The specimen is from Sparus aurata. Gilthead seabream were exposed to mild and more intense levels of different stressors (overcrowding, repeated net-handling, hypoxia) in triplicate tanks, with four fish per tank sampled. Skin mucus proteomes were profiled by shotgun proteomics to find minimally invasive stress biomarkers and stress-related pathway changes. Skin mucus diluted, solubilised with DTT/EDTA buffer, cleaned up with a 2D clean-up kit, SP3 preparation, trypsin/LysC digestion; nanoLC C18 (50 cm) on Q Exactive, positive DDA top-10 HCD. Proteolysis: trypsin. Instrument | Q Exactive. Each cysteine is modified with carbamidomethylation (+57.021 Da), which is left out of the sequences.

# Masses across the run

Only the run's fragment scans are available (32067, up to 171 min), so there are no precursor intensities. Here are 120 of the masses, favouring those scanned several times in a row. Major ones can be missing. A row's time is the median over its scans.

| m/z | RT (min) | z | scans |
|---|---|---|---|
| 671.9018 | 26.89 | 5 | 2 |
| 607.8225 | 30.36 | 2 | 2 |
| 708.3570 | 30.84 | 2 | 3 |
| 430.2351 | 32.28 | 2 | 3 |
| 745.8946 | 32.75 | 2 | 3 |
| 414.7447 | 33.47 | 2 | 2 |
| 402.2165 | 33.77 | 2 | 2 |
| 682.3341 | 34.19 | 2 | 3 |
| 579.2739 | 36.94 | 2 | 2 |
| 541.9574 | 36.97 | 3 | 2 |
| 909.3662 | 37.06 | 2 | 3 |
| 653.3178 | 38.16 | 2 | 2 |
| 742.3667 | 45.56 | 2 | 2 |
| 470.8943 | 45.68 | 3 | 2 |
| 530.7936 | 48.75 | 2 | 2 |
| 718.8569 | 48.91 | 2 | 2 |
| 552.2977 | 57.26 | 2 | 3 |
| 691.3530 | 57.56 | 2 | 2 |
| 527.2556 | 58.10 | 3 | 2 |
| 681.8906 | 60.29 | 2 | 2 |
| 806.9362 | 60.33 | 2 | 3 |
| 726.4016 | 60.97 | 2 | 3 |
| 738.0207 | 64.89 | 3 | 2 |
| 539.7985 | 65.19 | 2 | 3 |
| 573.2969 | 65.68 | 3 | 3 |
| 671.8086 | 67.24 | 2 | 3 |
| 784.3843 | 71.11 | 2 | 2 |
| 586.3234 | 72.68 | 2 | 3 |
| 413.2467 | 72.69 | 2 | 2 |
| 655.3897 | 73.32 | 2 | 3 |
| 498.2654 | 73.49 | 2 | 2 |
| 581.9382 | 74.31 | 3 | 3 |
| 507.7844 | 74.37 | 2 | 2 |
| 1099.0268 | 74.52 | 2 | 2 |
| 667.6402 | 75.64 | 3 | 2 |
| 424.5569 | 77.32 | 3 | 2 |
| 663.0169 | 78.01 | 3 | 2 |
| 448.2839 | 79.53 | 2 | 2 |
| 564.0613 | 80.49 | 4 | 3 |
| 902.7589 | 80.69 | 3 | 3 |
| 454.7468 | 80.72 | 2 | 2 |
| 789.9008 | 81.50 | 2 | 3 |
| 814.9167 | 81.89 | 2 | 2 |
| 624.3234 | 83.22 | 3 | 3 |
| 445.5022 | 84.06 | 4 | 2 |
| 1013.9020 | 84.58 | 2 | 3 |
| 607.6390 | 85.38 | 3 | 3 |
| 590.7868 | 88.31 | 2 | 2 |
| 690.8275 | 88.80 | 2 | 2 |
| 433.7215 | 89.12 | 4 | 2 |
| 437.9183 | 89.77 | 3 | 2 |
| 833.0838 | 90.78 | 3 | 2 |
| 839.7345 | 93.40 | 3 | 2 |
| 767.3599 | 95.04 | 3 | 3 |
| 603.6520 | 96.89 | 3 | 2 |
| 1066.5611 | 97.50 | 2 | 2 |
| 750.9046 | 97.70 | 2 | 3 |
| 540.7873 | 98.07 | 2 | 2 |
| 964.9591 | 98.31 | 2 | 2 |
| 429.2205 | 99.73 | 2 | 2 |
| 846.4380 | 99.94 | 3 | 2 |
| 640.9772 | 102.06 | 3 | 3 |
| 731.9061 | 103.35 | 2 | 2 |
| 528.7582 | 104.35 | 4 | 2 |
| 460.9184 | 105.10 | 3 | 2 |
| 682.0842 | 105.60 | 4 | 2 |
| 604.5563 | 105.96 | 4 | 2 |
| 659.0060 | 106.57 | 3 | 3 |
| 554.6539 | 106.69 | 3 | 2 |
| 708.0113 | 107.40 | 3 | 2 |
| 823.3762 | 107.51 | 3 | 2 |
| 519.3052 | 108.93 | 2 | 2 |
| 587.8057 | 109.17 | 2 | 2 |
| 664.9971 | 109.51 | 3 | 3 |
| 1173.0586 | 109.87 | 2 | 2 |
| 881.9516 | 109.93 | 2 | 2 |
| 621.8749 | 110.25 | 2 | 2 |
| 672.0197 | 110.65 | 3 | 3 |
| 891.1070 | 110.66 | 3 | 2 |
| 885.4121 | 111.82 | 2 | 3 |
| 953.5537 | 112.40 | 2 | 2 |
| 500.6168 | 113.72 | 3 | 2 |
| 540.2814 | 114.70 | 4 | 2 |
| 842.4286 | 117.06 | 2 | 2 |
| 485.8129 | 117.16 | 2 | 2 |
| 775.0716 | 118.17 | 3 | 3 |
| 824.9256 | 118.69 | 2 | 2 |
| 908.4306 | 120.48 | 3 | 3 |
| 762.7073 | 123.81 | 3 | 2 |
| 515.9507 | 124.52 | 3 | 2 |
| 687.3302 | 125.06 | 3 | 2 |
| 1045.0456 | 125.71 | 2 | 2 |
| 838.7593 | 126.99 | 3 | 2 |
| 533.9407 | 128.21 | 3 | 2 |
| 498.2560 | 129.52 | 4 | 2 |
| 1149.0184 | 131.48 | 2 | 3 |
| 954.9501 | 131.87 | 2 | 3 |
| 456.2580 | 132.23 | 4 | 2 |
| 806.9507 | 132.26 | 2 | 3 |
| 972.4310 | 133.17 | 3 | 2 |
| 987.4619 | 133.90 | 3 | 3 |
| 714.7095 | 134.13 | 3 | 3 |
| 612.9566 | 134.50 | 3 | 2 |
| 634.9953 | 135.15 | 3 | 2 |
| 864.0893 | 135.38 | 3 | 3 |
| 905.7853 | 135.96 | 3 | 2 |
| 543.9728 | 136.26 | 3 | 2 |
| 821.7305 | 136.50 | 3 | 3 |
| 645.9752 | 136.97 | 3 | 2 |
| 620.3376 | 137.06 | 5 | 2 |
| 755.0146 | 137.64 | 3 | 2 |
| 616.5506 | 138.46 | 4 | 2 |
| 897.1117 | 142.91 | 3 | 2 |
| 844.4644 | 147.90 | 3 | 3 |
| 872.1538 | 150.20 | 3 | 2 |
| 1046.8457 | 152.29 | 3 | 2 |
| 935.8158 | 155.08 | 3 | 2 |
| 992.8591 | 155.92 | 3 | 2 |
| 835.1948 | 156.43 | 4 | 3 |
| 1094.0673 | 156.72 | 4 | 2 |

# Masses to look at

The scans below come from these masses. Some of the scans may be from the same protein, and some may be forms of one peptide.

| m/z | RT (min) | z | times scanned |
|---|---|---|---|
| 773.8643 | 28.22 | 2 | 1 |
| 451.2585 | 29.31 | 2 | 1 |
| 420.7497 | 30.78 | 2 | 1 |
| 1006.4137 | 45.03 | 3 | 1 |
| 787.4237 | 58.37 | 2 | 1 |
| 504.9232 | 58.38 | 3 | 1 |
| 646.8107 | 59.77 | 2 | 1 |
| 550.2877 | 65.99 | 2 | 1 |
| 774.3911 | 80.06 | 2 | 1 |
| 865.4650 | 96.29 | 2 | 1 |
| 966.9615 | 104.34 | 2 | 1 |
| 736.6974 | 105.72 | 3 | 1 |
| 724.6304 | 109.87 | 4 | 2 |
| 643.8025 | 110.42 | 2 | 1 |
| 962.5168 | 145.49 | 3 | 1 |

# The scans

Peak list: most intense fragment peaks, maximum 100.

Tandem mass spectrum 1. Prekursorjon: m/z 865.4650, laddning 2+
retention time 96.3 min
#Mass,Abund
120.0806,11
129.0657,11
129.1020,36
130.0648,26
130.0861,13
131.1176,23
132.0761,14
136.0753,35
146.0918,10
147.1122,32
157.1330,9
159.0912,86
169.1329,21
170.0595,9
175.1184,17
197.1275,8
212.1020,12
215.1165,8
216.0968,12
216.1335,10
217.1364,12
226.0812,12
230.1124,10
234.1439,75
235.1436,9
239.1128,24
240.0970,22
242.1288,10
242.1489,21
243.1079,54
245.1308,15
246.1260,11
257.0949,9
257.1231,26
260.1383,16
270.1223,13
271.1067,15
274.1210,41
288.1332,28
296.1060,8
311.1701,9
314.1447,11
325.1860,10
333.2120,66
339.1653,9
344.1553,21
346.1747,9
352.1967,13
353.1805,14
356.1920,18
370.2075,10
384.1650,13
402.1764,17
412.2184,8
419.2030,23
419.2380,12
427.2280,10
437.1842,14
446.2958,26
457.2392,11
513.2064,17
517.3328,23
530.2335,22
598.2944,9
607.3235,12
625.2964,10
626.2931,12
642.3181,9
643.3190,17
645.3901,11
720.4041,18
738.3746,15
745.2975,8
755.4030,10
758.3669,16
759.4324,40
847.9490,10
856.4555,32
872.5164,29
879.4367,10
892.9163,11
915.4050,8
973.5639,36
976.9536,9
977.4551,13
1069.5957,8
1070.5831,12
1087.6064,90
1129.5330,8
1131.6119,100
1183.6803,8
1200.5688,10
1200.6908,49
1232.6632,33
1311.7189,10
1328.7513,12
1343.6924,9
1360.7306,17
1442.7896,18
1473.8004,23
Fragment assignments: y1 (147.11), y2 (234.14), y3 (333.21), y4 (446.30), y5 (517.33), y6 (645.39), y7 (759.43), y8 (872.52), y9 (973.56), y10 (1087.61), y11 (1200.69), y12 (1328.75), y13 (1442.79), b2 (288.13), b3 (402.18), b4 (530.23), b5 (643.32), y1-H2O (129.10), y1-NH3 (130.09), y2-H2O (216.13), y10-H2O (1069.60), y10-NH3 (1070.58), y12-NH3 (1311.72), b2-H2O (270.12), b3-H2O (384.17), b4-NH3 (513.21), b5-NH3 (626.29), a2 (260.14), parent-H2O 2+ (856.46), int. TN (216.10), int. QL (242.15), int. NQ (243.11), int. NQA (314.14), int. TNQ (344.16), int. NQL (356.19), int. LNQA (427.23), int. TNQL (457.24), immonium W (159.09)
Shortlist: {"WTNQLNTLNQAIVSK": "99%"}
From: COP9 signalosome complex subunit 2 (COPS2, A0A671TUL0)

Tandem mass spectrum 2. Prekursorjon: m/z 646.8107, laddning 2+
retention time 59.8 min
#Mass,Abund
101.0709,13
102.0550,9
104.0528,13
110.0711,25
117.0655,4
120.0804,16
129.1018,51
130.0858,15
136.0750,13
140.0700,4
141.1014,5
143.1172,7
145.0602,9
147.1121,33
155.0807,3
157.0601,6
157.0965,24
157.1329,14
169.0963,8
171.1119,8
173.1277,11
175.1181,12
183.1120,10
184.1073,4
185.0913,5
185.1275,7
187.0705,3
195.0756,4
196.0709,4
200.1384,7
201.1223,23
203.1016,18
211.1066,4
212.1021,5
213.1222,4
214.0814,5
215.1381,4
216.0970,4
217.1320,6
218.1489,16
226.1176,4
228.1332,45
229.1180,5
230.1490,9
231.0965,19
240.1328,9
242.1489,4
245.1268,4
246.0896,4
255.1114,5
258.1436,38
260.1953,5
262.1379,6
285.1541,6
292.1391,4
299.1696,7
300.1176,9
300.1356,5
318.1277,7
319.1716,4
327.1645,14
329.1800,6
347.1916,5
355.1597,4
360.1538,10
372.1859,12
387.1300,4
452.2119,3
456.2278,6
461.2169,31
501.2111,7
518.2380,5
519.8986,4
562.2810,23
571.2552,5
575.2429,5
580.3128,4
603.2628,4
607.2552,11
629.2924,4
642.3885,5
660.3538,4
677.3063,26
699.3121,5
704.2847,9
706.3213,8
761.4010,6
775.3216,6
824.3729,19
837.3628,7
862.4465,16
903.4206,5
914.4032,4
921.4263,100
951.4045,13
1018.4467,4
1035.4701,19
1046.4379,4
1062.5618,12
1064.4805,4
Fragment assignments: y1 (147.11), y2 (218.15), y3 (347.19), y5 (562.28), y6 (677.31), y7 (824.37), y8 (921.43), y8 2+ (461.22), y9 (1035.47), y9 2+ (518.24), b2 (145.06), b3 (258.14), b4 (372.19), y1-H2O (129.10), y1-NH3 (130.09), y2-H2O (200.14), y2-NH3 (201.12), y3-H2O (329.18), y8-H2O (903.42), y9-NH3 (1018.45), b3-H2O (240.13), b4-NH3 (355.16), b5-NH3 (452.21), a2 (117.07), a3 (230.15), int. GI-CO (143.12), int. GI (171.11), int. NP-CO (184.11), int. NP (212.10), int. SQ (216.10), int. PF-CO (217.13), int. IN (228.13), int. PF (245.13), int. GIN (285.15), int. PFD (360.15), int. PFDSQ (575.24), int. PFDSQE (704.28), immonium Q (101.07), immonium E (102.06), immonium F (120.08)
Shortlist: {"SGINPFDSQEAK": "99%"}
From: COP9 signalosome complex subunit 2 (COPS2, A0A671TUL0)

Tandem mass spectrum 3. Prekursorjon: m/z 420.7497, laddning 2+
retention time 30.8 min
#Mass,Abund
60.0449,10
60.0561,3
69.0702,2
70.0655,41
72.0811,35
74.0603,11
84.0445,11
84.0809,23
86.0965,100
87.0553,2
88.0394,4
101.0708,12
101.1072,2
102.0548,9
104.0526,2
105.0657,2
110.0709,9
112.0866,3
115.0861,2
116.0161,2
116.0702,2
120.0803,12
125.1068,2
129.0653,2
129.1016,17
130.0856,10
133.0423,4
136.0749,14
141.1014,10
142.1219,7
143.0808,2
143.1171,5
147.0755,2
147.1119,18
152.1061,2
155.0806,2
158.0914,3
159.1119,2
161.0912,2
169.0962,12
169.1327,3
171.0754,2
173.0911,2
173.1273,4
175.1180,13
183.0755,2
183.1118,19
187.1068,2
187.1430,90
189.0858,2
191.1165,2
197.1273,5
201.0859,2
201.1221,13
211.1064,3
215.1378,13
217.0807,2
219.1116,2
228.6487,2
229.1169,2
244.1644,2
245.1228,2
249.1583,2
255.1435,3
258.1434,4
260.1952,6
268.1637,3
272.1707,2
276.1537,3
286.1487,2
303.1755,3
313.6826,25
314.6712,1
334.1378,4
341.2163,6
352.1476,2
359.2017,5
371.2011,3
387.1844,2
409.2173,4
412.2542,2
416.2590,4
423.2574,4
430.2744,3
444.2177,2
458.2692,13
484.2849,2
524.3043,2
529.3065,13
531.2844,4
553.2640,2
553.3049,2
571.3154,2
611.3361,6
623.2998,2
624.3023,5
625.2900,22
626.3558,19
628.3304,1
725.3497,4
Fragment assignments: y1 (175.12), y2 (272.17), y3 (359.20), y4 (458.27), y5 (529.31), y6 (626.36), y6 2+ (313.68), b2 (215.14), y1-NH3 (158.09), y2-NH3 (255.14), b2-H2O (197.13), a1 (74.06), a2 (187.14), int. PA-CO (141.10), int. VS-CO (159.11), int. PA (169.10), int. VS (187.11), int. AVS (258.14), int. PAV (268.16), immonium S (60.04), immonium P (70.07), immonium V (72.08), immonium L/I (86.10), immonium R-NH3 (112.09)
Shortlist: {"TLPAVSPR": "99%"}
From: Pyridoxal phosphate homeostasis protein (PLPBP, A0A671TTM1)
Probably co-isolated: VRDLSCDLQR, 3+, precursor 421.22. Ions: y2 (303.18), b3 (371.20), y3 (416.26), b4 (484.28), y4 (531.28), b5 (571.32)

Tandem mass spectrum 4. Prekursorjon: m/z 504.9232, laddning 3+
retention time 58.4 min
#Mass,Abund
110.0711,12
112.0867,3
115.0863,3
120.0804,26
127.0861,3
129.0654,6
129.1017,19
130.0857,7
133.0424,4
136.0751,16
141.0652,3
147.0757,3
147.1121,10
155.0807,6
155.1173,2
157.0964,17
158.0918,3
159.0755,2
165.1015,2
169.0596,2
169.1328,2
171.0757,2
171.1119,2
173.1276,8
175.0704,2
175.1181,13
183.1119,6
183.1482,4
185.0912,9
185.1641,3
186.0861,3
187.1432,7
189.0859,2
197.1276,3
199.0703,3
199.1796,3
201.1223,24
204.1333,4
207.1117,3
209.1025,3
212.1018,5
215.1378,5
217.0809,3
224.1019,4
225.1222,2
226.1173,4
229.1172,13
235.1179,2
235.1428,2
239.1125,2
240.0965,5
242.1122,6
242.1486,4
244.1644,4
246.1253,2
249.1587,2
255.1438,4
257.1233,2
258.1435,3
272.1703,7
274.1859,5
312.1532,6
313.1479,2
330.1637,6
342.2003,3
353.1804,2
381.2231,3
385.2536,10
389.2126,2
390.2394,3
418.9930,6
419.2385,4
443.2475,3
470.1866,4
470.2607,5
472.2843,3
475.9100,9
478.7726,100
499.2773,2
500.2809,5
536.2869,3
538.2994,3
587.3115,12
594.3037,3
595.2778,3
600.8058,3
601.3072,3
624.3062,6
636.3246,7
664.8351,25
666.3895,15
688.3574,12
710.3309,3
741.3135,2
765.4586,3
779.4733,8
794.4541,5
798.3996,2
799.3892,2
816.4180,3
Fragment assignments: y1 (175.12), y3 (419.24), y8 2+ (478.77), y9 2+ (536.29), y10 2+ (600.81), y11 2+ (636.32), y12 2+ (664.84), y13 3+ (475.91), b2 (185.09), b3 (242.11), b4 (313.15), y1-NH3 (158.09), y8-NH3 2+ (470.26), b3-H2O (224.10), a2 (157.10), int. PGA (226.12), int. PGAED (470.19), immonium R-NH3 (112.09), immonium F (120.08), y10 2+ M+1 (601.31)
Shortlist: {"SPGAEDPGNLRPFR": "98%"}
From: Ensconsin (map7b, A0A671WA85)

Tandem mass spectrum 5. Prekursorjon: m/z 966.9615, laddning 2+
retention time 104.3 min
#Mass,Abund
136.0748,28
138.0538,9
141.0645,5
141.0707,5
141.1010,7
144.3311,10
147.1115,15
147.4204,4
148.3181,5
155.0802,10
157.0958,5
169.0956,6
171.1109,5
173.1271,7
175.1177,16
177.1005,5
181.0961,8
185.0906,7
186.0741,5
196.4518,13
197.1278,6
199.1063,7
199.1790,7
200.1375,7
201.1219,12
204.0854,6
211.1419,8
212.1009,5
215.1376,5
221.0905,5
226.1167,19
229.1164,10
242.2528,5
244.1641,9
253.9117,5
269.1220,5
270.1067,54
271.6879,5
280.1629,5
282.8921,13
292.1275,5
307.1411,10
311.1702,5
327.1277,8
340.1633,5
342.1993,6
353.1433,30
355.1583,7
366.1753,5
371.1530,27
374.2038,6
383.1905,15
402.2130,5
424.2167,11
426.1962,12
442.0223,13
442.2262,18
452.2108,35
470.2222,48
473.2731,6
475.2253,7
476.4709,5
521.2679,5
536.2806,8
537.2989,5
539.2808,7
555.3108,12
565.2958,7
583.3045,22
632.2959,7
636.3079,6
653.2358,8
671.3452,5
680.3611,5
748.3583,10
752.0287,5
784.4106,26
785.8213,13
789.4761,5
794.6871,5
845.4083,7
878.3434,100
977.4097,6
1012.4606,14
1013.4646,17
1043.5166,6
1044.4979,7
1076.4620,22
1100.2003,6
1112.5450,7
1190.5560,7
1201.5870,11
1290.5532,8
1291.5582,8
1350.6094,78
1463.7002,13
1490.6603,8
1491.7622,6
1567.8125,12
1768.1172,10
Fragment assignments: y1 (147.11), y2 (307.14), y5 (653.24), y7 (878.34), y8 (977.41), y11 (1350.61), y12 (1463.70), b2 (155.08), b3 (270.11), b4 (371.15), b5 (470.22), b6 (583.30), b7 (680.36), b4-H2O (353.14), b5-H2O (452.21), b6-H2O (565.30), a5 (442.23), a6 (555.31), int. TV-CO (173.13), int. VP (197.13), int. TV (201.12), int. IP (211.14), int. PQ (226.12), int. PLY (374.20), int. PLYV (473.27), immonium Y (136.07)
Shortlist: {"PGDTVIPLYVPQCGECK": "99%"}
From: Alcohol dehydrogenase class-3 (P79896)

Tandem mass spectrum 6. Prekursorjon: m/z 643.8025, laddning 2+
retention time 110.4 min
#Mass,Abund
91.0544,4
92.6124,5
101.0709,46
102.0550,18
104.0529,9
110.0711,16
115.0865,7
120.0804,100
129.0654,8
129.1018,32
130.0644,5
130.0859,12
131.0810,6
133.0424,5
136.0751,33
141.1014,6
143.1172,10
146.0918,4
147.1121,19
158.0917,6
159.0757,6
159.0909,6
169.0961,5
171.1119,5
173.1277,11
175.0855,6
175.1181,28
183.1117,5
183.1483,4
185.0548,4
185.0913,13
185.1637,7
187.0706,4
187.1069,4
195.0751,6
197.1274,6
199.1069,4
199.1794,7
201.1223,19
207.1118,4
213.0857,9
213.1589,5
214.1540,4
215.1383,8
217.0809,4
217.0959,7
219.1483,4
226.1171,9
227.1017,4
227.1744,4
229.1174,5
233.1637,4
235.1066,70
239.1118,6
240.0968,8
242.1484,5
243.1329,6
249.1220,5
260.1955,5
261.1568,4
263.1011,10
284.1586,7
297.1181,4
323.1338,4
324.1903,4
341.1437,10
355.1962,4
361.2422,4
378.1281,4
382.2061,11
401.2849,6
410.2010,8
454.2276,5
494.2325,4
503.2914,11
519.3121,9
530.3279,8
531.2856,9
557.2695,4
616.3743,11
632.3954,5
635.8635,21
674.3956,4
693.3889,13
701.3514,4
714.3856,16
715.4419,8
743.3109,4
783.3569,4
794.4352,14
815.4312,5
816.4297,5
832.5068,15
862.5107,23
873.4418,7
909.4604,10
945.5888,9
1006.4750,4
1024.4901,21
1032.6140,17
Fragment assignments: y1 (175.12), y3 (401.28), y4 (530.33), y5 (693.39), y6 (794.44), y7 (909.46), y8 (1024.49), b2 (263.10), b3 (378.13), y1-NH3 (158.09), y8-H2O (1006.48), a2 (235.11), immonium E (102.06), immonium F (120.08), immonium Y (136.08)
Shortlist: {"DFDDTYELIR": "90%"}
From: Spectrin repeat containing, nuclear envelope family member 3 (SYNE3, A0A671XAG0)
Probably co-isolated: DPQLSLISATIK, 2+, precursor 643.37. Ions: y1 (147.11), b2 (213.09), y2 (260.20), b3 (341.14), y3 (361.24), b4 (454.23), y5 (519.31), y6 (632.40), y8 (832.51), y9 (945.59)

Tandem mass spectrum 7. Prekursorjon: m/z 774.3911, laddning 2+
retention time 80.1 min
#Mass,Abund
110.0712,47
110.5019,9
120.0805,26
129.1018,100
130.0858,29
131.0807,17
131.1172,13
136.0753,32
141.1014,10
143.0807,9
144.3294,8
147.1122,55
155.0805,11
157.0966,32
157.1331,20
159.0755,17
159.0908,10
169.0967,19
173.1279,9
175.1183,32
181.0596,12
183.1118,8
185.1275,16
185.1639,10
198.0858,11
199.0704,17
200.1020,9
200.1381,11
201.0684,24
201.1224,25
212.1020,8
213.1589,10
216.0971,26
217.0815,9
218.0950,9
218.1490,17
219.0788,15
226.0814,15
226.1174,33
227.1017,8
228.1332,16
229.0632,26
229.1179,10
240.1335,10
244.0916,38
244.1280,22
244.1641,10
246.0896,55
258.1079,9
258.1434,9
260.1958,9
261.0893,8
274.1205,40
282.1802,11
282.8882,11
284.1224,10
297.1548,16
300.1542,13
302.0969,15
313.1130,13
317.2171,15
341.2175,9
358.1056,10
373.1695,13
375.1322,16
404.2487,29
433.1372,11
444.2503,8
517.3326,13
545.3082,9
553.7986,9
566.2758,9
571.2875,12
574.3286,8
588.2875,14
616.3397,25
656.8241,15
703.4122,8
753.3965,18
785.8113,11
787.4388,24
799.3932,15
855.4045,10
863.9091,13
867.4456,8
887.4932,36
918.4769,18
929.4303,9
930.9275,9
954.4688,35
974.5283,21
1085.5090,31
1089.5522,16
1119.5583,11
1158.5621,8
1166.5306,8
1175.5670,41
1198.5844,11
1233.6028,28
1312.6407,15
Fragment assignments: y1 (147.11), y2 (218.15), y3 (317.22), y4 (404.25), y5 (517.33), y6 (703.41), y8 (887.49), y8 2+ (444.25), y9 (974.53), y10 (1089.55), y12 (1233.60), b2 (157.10), b3 (244.13), y1-NH3 (130.09), y2-H2O (200.14), y2-NH3 (201.12), b3-H2O (226.12), b4-H2O (297.15), a2 (129.10), int. SAG-H2O (198.09), int. SAG (216.10), int. VSA-H2O (240.13), int. VSA (258.14), int. PSWIS (571.29), immonium W (159.09)
Shortlist: {"GVSAGSDSPSWISVAK": "99%"}
From: Probable serine/threonine-protein kinase kinX (zgc:66433, A0A671Y4C1)
Probably co-isolated: MNESMEGDINLMSNHGNQGLK, 3+, precursor 773.68. Ions: b2 (246.09), y2 (260.20), b3 (375.13), y6 (616.34), y7 (753.40), y8 (867.45), y9 (954.47), y10 (1085.51), y12 (1312.64)

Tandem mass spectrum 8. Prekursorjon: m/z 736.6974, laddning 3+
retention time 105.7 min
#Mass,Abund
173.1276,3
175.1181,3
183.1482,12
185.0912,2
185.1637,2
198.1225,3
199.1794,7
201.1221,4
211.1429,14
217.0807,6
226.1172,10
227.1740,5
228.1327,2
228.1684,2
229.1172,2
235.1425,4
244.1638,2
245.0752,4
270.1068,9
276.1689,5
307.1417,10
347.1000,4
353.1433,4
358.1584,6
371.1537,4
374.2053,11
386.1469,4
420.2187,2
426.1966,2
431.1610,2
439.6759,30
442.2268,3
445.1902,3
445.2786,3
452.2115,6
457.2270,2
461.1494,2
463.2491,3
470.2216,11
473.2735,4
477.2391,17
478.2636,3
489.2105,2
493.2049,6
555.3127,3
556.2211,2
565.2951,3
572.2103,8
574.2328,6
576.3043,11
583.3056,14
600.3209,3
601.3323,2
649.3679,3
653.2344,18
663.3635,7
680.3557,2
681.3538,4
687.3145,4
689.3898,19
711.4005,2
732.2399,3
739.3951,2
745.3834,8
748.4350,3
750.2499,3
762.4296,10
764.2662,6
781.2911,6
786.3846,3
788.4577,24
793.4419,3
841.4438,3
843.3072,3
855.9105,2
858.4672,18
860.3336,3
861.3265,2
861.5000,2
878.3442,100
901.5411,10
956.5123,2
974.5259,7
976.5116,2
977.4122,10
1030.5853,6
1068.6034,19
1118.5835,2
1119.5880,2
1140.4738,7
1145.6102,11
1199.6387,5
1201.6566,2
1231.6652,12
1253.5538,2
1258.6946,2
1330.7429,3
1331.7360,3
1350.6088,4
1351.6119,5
Against scan 5, the neutral mass is about 275.16 Da heavier. Shared peaks include that scan's y2, y5, y7, y8 and y11. Moved by the same mass: scan 5's b5 to 745.38 (b7 here), b6 to 858.47 (b8 here).
Fragment assignments: y2 (307.14), y4 (493.20), y5 (653.23), y6 (781.29), y7 (878.34), y7 2+ (439.68), y8 (977.41), y8 2+ (489.21), y9 (1140.47), y10 (1253.55), y11 (1350.61), b2 (276.17), b7 (745.38), b8 (858.47), b9 2+ (478.26), b10 (1068.60), b11 (1231.67), b12 (1330.74), y6-NH3 (764.27), y7-H2O (860.33), y7-NH3 2+ (431.16), b8-NH3 (841.44), int. TV-CO (173.13), int. IP-CO (183.15), int. PQ-CO (198.12), int. TV (201.12), int. IP (211.14), int. DT (217.08), int. PQ (226.12), int. PGD (270.11), int. CGE (347.10), int. PGDT (371.15), int. PLY (374.21), int. PQC (386.15), int. PGDTV (470.22), int. PLYV (473.27), int. PQCGE (572.21), int. PGDTVI (583.31), int. PQCGEC (732.24), b12 M+1 (1331.74), y11 M+1 (1351.61)
Shortlist: {"FKPGDTVIPLYVPQCGECK": "99%"}
From: Alcohol dehydrogenase class-3 (P79896)

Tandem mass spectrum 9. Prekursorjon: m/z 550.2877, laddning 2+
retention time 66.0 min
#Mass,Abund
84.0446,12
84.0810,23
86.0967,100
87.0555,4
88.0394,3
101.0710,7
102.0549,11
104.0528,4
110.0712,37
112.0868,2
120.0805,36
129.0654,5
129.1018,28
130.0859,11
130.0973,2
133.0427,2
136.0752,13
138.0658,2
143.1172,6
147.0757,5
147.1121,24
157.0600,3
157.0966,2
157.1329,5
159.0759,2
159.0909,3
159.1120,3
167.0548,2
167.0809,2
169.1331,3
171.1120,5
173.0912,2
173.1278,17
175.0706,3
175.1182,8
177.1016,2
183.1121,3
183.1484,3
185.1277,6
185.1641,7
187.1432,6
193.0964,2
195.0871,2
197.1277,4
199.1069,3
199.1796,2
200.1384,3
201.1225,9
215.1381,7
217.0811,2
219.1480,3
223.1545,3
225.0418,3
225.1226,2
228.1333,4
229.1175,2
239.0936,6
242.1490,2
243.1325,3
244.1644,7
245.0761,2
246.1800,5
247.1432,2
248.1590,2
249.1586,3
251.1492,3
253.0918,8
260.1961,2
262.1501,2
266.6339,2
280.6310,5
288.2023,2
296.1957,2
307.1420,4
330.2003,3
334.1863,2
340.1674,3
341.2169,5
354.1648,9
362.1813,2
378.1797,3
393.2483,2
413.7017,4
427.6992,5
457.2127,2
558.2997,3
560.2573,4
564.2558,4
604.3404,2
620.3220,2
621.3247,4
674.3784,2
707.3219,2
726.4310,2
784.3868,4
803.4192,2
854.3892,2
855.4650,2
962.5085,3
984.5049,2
Fragment assignments: y1 (147.11), y2 (246.18), y3 (393.25), y8 (962.51), b2 (253.09), b5 (560.26), b5 2+ (280.63), b6 (707.32), b6 2+ (354.16), b7 (854.39), b7 2+ (427.70), y1-H2O (129.10), y1-NH3 (130.09), y4-NH3 2+ (262.15), int. LG-CO (143.12), int. LG (171.11), int. GH (195.09), int. DL-CO (201.12), int. FV-CO (219.15), int. DL (229.12), int. FV (247.14), immonium K-NH3 (84.08), immonium L/I (86.10), immonium D (88.04), immonium H (110.07), immonium F (120.08)
Shortlist: {"HDLGHFFVK": "99%"}
From: Biliverdin reductase B (BLVRB, A0A671VDX8)

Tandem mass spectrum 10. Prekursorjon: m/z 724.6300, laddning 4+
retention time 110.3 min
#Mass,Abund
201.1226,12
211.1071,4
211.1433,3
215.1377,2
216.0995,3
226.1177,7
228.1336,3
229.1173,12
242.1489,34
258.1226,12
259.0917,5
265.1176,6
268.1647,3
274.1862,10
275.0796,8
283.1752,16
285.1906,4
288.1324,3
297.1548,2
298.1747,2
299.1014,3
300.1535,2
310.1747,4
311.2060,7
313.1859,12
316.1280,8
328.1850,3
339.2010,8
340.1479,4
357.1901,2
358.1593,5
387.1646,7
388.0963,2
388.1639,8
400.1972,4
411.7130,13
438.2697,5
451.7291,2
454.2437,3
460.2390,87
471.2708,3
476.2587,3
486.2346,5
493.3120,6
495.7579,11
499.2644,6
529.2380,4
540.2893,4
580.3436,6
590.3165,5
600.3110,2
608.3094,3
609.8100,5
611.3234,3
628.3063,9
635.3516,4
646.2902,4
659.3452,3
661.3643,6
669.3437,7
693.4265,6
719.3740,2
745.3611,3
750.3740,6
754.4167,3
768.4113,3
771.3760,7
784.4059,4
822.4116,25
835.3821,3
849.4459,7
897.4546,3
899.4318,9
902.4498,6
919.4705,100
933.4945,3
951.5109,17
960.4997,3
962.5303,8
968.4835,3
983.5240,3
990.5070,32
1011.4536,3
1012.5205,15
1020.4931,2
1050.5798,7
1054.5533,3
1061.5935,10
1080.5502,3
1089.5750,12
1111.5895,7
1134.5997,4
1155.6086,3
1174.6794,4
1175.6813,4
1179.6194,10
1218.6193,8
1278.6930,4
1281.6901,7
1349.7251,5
Fragment assignments: y2 (274.19), y4 (540.29), y5 (611.32), y7 (822.41), y7 2+ (411.71), y8 (919.47), y8 2+ (460.24), y9 (990.51), y9 2+ (495.76), y10 (1089.58), y11 (1218.62), y11 2+ (609.81), y12 2+ (659.35), y21 2+ (1134.60), b3 (242.15), b4 (313.19), b5 (499.26), b6 (628.31), y8-NH3 (902.45), y8-NH3 2+ (451.73), a4 (285.19), a5 (471.27), a6 (600.31), int. LS (201.12), int. EV-H2O (211.11), int. PL (211.14), int. EV (229.12), int. AW (258.12), int. EE (259.09), int. VAP (268.16), int. PGK (283.18), int. WE-CO (288.13), int. PLS (298.17), int. EVA (300.15), int. VEV-H2O (310.17), int. WE (316.13), int. VEV (328.19), int. EEV-H2O (340.15), int. VAW (357.19), int. EEV (358.16), int. AWE (387.16), int. VAWE (486.23), int. PGKPL (493.31), int. PGKPLS (580.34), int. PPNAHE (646.29), int. PLSIEE (669.34)
Shortlist: {"AAVAWEPGKPLSIEEVEVAPPNAHEVR": "99%"}
From: Alcohol dehydrogenase class-3 (P79896)

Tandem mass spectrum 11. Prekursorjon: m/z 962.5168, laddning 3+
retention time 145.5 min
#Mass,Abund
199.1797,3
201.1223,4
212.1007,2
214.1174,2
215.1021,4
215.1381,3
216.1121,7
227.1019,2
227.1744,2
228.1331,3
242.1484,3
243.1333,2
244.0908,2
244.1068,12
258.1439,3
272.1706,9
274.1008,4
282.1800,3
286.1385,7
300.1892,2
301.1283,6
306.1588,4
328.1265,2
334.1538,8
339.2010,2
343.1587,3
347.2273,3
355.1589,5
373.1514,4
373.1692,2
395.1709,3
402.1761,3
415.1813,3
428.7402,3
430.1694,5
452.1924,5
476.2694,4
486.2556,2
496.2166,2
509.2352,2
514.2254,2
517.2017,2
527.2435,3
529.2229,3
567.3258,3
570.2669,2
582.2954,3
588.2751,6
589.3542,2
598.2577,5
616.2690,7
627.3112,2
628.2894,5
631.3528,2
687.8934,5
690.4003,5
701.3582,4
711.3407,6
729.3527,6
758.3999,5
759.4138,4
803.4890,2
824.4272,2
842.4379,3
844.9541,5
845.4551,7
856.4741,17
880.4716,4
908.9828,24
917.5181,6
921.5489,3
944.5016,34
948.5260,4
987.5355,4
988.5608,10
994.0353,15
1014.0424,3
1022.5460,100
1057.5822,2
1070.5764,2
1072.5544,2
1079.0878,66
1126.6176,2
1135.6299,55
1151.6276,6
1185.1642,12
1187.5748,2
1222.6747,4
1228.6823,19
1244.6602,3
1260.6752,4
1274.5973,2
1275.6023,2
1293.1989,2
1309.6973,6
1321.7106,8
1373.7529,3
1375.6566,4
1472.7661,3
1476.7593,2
Fragment assignments: y8 (917.52), y11 2+ (631.35), y12 2+ (687.89), y15 2+ (844.95), y16 2+ (880.47), y17 2+ (908.98), y18 2+ (944.50), y19 2+ (994.04), y20 2+ (1022.55), y21 2+ (1079.09), y22 2+ (1135.63), y23 2+ (1185.16), y24 2+ (1228.68), y25 2+ (1293.20), y26 2+ (1321.71), b2 (244.11), b3 (301.13), b4 (430.17), b5 (517.20), b6 (616.27), b7 (729.35), b8 (842.44), y11-NH3 (1244.66), y21-NH3 2+ (1070.58), y22-H2O 2+ (1126.62), b6-H2O (598.26), b7-H2O (711.34), b8-H2O (824.43), a2 (216.11), a4 (402.18), a6 (588.28), a7 (701.36), int. II-CO (199.18), int. IS (201.12), int. EI-CO (215.14), int. II (227.17), int. GVA (228.13), int. QL (242.15), int. EI (243.13), int. VTG (258.14), int. GES (274.10), int. SVI-H2O (282.18), int. SVI (300.19), int. WGE (373.15), int. GESV (373.17), y15 2+ M+1 (845.46)
Shortlist: {"GWGESVIIGVAGAGQEISTRPFQLVTGR": "99%"}
From: Alcohol dehydrogenase class-3 (P79896)

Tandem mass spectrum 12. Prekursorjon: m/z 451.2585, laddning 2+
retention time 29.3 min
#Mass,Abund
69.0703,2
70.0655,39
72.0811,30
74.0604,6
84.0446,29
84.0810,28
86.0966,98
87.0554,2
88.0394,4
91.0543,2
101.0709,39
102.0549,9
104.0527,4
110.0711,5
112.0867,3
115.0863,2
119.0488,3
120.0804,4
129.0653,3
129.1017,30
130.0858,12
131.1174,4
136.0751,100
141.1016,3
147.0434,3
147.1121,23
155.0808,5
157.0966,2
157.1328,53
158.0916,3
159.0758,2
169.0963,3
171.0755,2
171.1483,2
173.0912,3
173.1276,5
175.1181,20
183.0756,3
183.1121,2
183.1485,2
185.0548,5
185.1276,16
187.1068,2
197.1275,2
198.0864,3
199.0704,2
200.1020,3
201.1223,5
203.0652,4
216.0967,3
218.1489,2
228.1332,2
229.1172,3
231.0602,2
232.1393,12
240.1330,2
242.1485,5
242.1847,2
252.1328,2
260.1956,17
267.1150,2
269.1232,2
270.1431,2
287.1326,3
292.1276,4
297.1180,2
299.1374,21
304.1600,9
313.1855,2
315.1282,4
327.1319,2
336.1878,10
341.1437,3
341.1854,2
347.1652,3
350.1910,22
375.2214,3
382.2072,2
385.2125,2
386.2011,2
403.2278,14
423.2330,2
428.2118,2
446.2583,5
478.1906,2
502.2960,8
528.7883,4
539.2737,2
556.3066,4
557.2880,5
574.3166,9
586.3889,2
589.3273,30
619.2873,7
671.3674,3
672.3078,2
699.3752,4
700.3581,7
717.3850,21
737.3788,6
Fragment assignments: y1 (175.12), y2 (304.16), y3 (403.23), y4 (502.30), y5 (589.33), y6 (717.39), b2 (185.13), b3 (313.19), y1-NH3 (158.09), y2-NH3 (287.13), y3-NH3 (386.20), y6-H2O (699.38), y6-NH3 (700.36), y6-H2O 2+ (350.19), b4-H2O (382.21), a2 (157.13), immonium V (72.08), immonium E-H2O (84.04), immonium L/I (86.10), immonium Q (101.07), immonium E (102.05), immonium R-NH3 (112.09)
Shortlist: {"ALQSVVER": "99%"}
From: Pyridoxal phosphate homeostasis protein (PLPBP, A0A671TTM1)

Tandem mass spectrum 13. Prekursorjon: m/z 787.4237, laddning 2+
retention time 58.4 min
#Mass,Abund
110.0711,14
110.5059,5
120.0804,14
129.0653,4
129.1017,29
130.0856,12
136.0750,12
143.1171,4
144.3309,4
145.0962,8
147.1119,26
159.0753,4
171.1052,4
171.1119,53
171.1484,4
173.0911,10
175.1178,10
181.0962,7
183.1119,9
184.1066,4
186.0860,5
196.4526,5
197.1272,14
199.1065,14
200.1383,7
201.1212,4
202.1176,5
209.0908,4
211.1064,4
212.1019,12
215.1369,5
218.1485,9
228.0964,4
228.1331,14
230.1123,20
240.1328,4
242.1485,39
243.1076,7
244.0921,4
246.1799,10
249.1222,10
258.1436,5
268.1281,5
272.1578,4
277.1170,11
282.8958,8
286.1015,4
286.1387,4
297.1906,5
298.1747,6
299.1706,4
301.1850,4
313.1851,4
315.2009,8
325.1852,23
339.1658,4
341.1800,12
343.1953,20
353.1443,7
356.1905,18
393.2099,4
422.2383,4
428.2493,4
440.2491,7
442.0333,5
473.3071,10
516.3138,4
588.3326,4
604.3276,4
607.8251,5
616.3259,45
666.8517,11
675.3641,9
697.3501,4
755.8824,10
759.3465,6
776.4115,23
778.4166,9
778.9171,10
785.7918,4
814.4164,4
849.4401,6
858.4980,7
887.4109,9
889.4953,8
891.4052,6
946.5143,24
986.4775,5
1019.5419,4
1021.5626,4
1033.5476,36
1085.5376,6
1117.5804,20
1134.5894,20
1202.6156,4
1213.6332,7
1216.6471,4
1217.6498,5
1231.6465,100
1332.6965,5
Fragment assignments: y1 (147.11), y2 (246.18), y4 (473.31), y5 (588.33), y6 (675.36), y7 (776.41), y8 (889.50), y9 (946.51), y10 (1033.55), y11 (1134.59), y12 (1231.65), y12 2+ (616.33), y13 (1332.70), y13 2+ (666.85), b2 (171.11), b3 (242.15), b4 (343.20), b5 (440.25), y1-H2O (129.10), y1-NH3 (130.09), y12-H2O (1213.63), b4-H2O (325.19), b5-H2O (422.24), a2 (143.12), a4 (315.20), parent-H2O 2+ (778.42), int. GA (129.07), int. AT-CO (145.10), int. AT (173.09), int. TP-H2O (181.10), int. LT-H2O (197.13), int. TP (199.11), int. QV-CO (200.14), int. GAT-H2O (212.10), int. LT (215.14), int. QV (228.13), int. GAT (230.11), int. SGL-H2O (240.13), int. DQ (244.09), int. SGL (258.14), int. PTS-H2O (268.13), int. GLT (272.16), int. PTS (286.14), parent-H2O 2+ M+1 (778.92)
Shortlist: {"IGATPTSGLTSDQVVK": "99%"}
From: PATJ crumbs cell polarity complex component (PATJ, A0A671VM29)

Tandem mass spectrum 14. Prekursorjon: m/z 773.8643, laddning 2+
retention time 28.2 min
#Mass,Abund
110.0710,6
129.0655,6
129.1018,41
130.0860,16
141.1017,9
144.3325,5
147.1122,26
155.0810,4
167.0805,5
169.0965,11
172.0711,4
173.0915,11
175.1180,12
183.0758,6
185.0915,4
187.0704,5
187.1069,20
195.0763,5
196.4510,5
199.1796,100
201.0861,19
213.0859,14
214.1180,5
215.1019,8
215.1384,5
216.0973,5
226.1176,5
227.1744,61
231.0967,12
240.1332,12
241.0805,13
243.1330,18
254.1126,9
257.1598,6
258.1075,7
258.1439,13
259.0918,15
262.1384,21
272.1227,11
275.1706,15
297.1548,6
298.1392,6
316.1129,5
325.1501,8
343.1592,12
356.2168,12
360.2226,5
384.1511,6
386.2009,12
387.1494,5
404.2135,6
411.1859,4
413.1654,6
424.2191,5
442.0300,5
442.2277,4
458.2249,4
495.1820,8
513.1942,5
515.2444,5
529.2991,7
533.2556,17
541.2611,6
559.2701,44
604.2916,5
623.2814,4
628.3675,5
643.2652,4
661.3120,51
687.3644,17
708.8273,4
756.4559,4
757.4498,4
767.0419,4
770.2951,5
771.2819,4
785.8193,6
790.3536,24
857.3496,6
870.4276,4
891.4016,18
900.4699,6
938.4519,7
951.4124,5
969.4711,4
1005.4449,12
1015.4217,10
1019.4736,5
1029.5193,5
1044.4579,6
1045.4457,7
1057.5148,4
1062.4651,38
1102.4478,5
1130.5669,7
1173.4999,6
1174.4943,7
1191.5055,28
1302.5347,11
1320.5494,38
Fragment assignments: y1 (147.11), y2 (275.17), y3 (404.21), y4 (533.26), y5 (604.29), y6 (661.31), y7 (790.35), y8 (891.40), y9 (1005.44), y10 (1062.47), y11 (1191.51), y12 (1320.55), b2 (227.17), b3 (356.22), y1-H2O (129.10), y1-NH3 (130.09), y2-H2O (257.16), y2-NH3 (258.14), y3-H2O (386.20), y4-H2O (515.24), y10-H2O (1044.46), y10-NH3 (1045.45), y11-H2O (1173.50), y12-H2O (1302.53), a2 (199.18), int. GA (129.07), int. GN (172.07), int. EG (187.07), int. TE-H2O (213.09), int. LE-CO (215.14), int. NT (216.10), int. TE (231.10), int. EE-H2O (241.08), int. LE (243.13), int. EQ (258.11), int. EE (259.09), int. EEG (316.11), int. EEQ (387.15), y11-H2O M+1 (1174.49)
Shortlist: {"LLEEGNTEGAEEQK": "99%"}
From: Oxysterol-binding protein (OSBPL3, A0A671XYX7)
Probably co-isolated: EAAAVKEEASAETENVKPAEDK, 3+, precursor 772.71. Ions: b2 (201.09), y2 (262.14), b3 (272.12), b4 (343.16), b5 (442.23), y5 (559.27), y6 (687.36), y8 (900.47), y9 (1029.52), b11 (1057.51), y10 (1130.57)

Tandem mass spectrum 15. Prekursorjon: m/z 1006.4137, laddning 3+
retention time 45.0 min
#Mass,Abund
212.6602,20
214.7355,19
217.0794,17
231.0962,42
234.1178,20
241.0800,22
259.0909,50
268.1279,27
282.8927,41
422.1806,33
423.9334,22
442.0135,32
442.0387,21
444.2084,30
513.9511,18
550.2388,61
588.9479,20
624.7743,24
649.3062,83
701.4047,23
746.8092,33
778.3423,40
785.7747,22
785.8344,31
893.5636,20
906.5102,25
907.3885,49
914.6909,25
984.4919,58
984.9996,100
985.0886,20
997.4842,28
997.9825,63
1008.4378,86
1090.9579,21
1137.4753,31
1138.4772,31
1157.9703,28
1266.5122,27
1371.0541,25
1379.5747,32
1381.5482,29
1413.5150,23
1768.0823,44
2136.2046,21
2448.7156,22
Fragment assignments: no ion series assigned
Shortlist: unassigned

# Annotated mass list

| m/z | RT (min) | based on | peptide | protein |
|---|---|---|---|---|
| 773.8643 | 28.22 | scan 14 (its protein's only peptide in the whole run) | LLEEGNTEGAEEQK | OSBPL3 (rests on one peptide) |
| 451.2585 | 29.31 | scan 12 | ALQSVVER | PLPBP |
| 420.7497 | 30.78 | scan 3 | TLPAVSPR | PLPBP |
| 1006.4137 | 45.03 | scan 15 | unknown | - |
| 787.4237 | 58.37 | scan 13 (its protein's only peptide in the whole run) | IGATPTSGLTSDQVVK | PATJ (rests on one peptide) |
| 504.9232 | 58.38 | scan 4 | SPGAEDPGNLRPFR | map7b |
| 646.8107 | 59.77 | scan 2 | SGINPFDSQEAK | COPS2 |
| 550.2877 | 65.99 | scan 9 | HDLGHFFVK | BLVRB |
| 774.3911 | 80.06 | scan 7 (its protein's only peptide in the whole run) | GVSAGSDSPSWISVAK | Probable serine/threonine-protein kinase kinX (A0A671Y4C1) (rests on one peptide) |
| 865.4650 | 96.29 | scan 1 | WTNQLNTLNQAIVSK | COPS2 |
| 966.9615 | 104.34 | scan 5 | PGDTVIPLYVPQCGECK | Alcohol dehydrogenase class-3 (P79896) |
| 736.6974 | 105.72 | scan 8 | FKPGDTVIPLYVPQCGECK | Alcohol dehydrogenase class-3 (P79896) |
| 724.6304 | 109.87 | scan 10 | AAVAWEPGKPLSIEEVEVAPPNAHEVR | Alcohol dehydrogenase class-3 (P79896) |
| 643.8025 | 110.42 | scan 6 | DFDDTYELIR | SYNE3 |
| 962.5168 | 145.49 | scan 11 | GWGESVIIGVAGAGQEISTRPFQLVTGR | Alcohol dehydrogenase class-3 (P79896) |

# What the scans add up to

- Scans 1 and 2: 2 peptides of COP9 signalosome complex subunit 2 (COPS2, A0A671TUL0). These scans cover residues 295-306 and 433-447 of its 449 residues.
- Scans 3 and 12: 2 peptides of Pyridoxal phosphate homeostasis protein (PLPBP, A0A671TTM1). These scans cover residues 13-20 and 31-38 of its 294 residues.
- Scans 5, 8, 10 and 11: 4 peptides of Alcohol dehydrogenase class-3 (P79896). These scans cover residues 12-38, 85-103 and 287-314 of its 376 residues.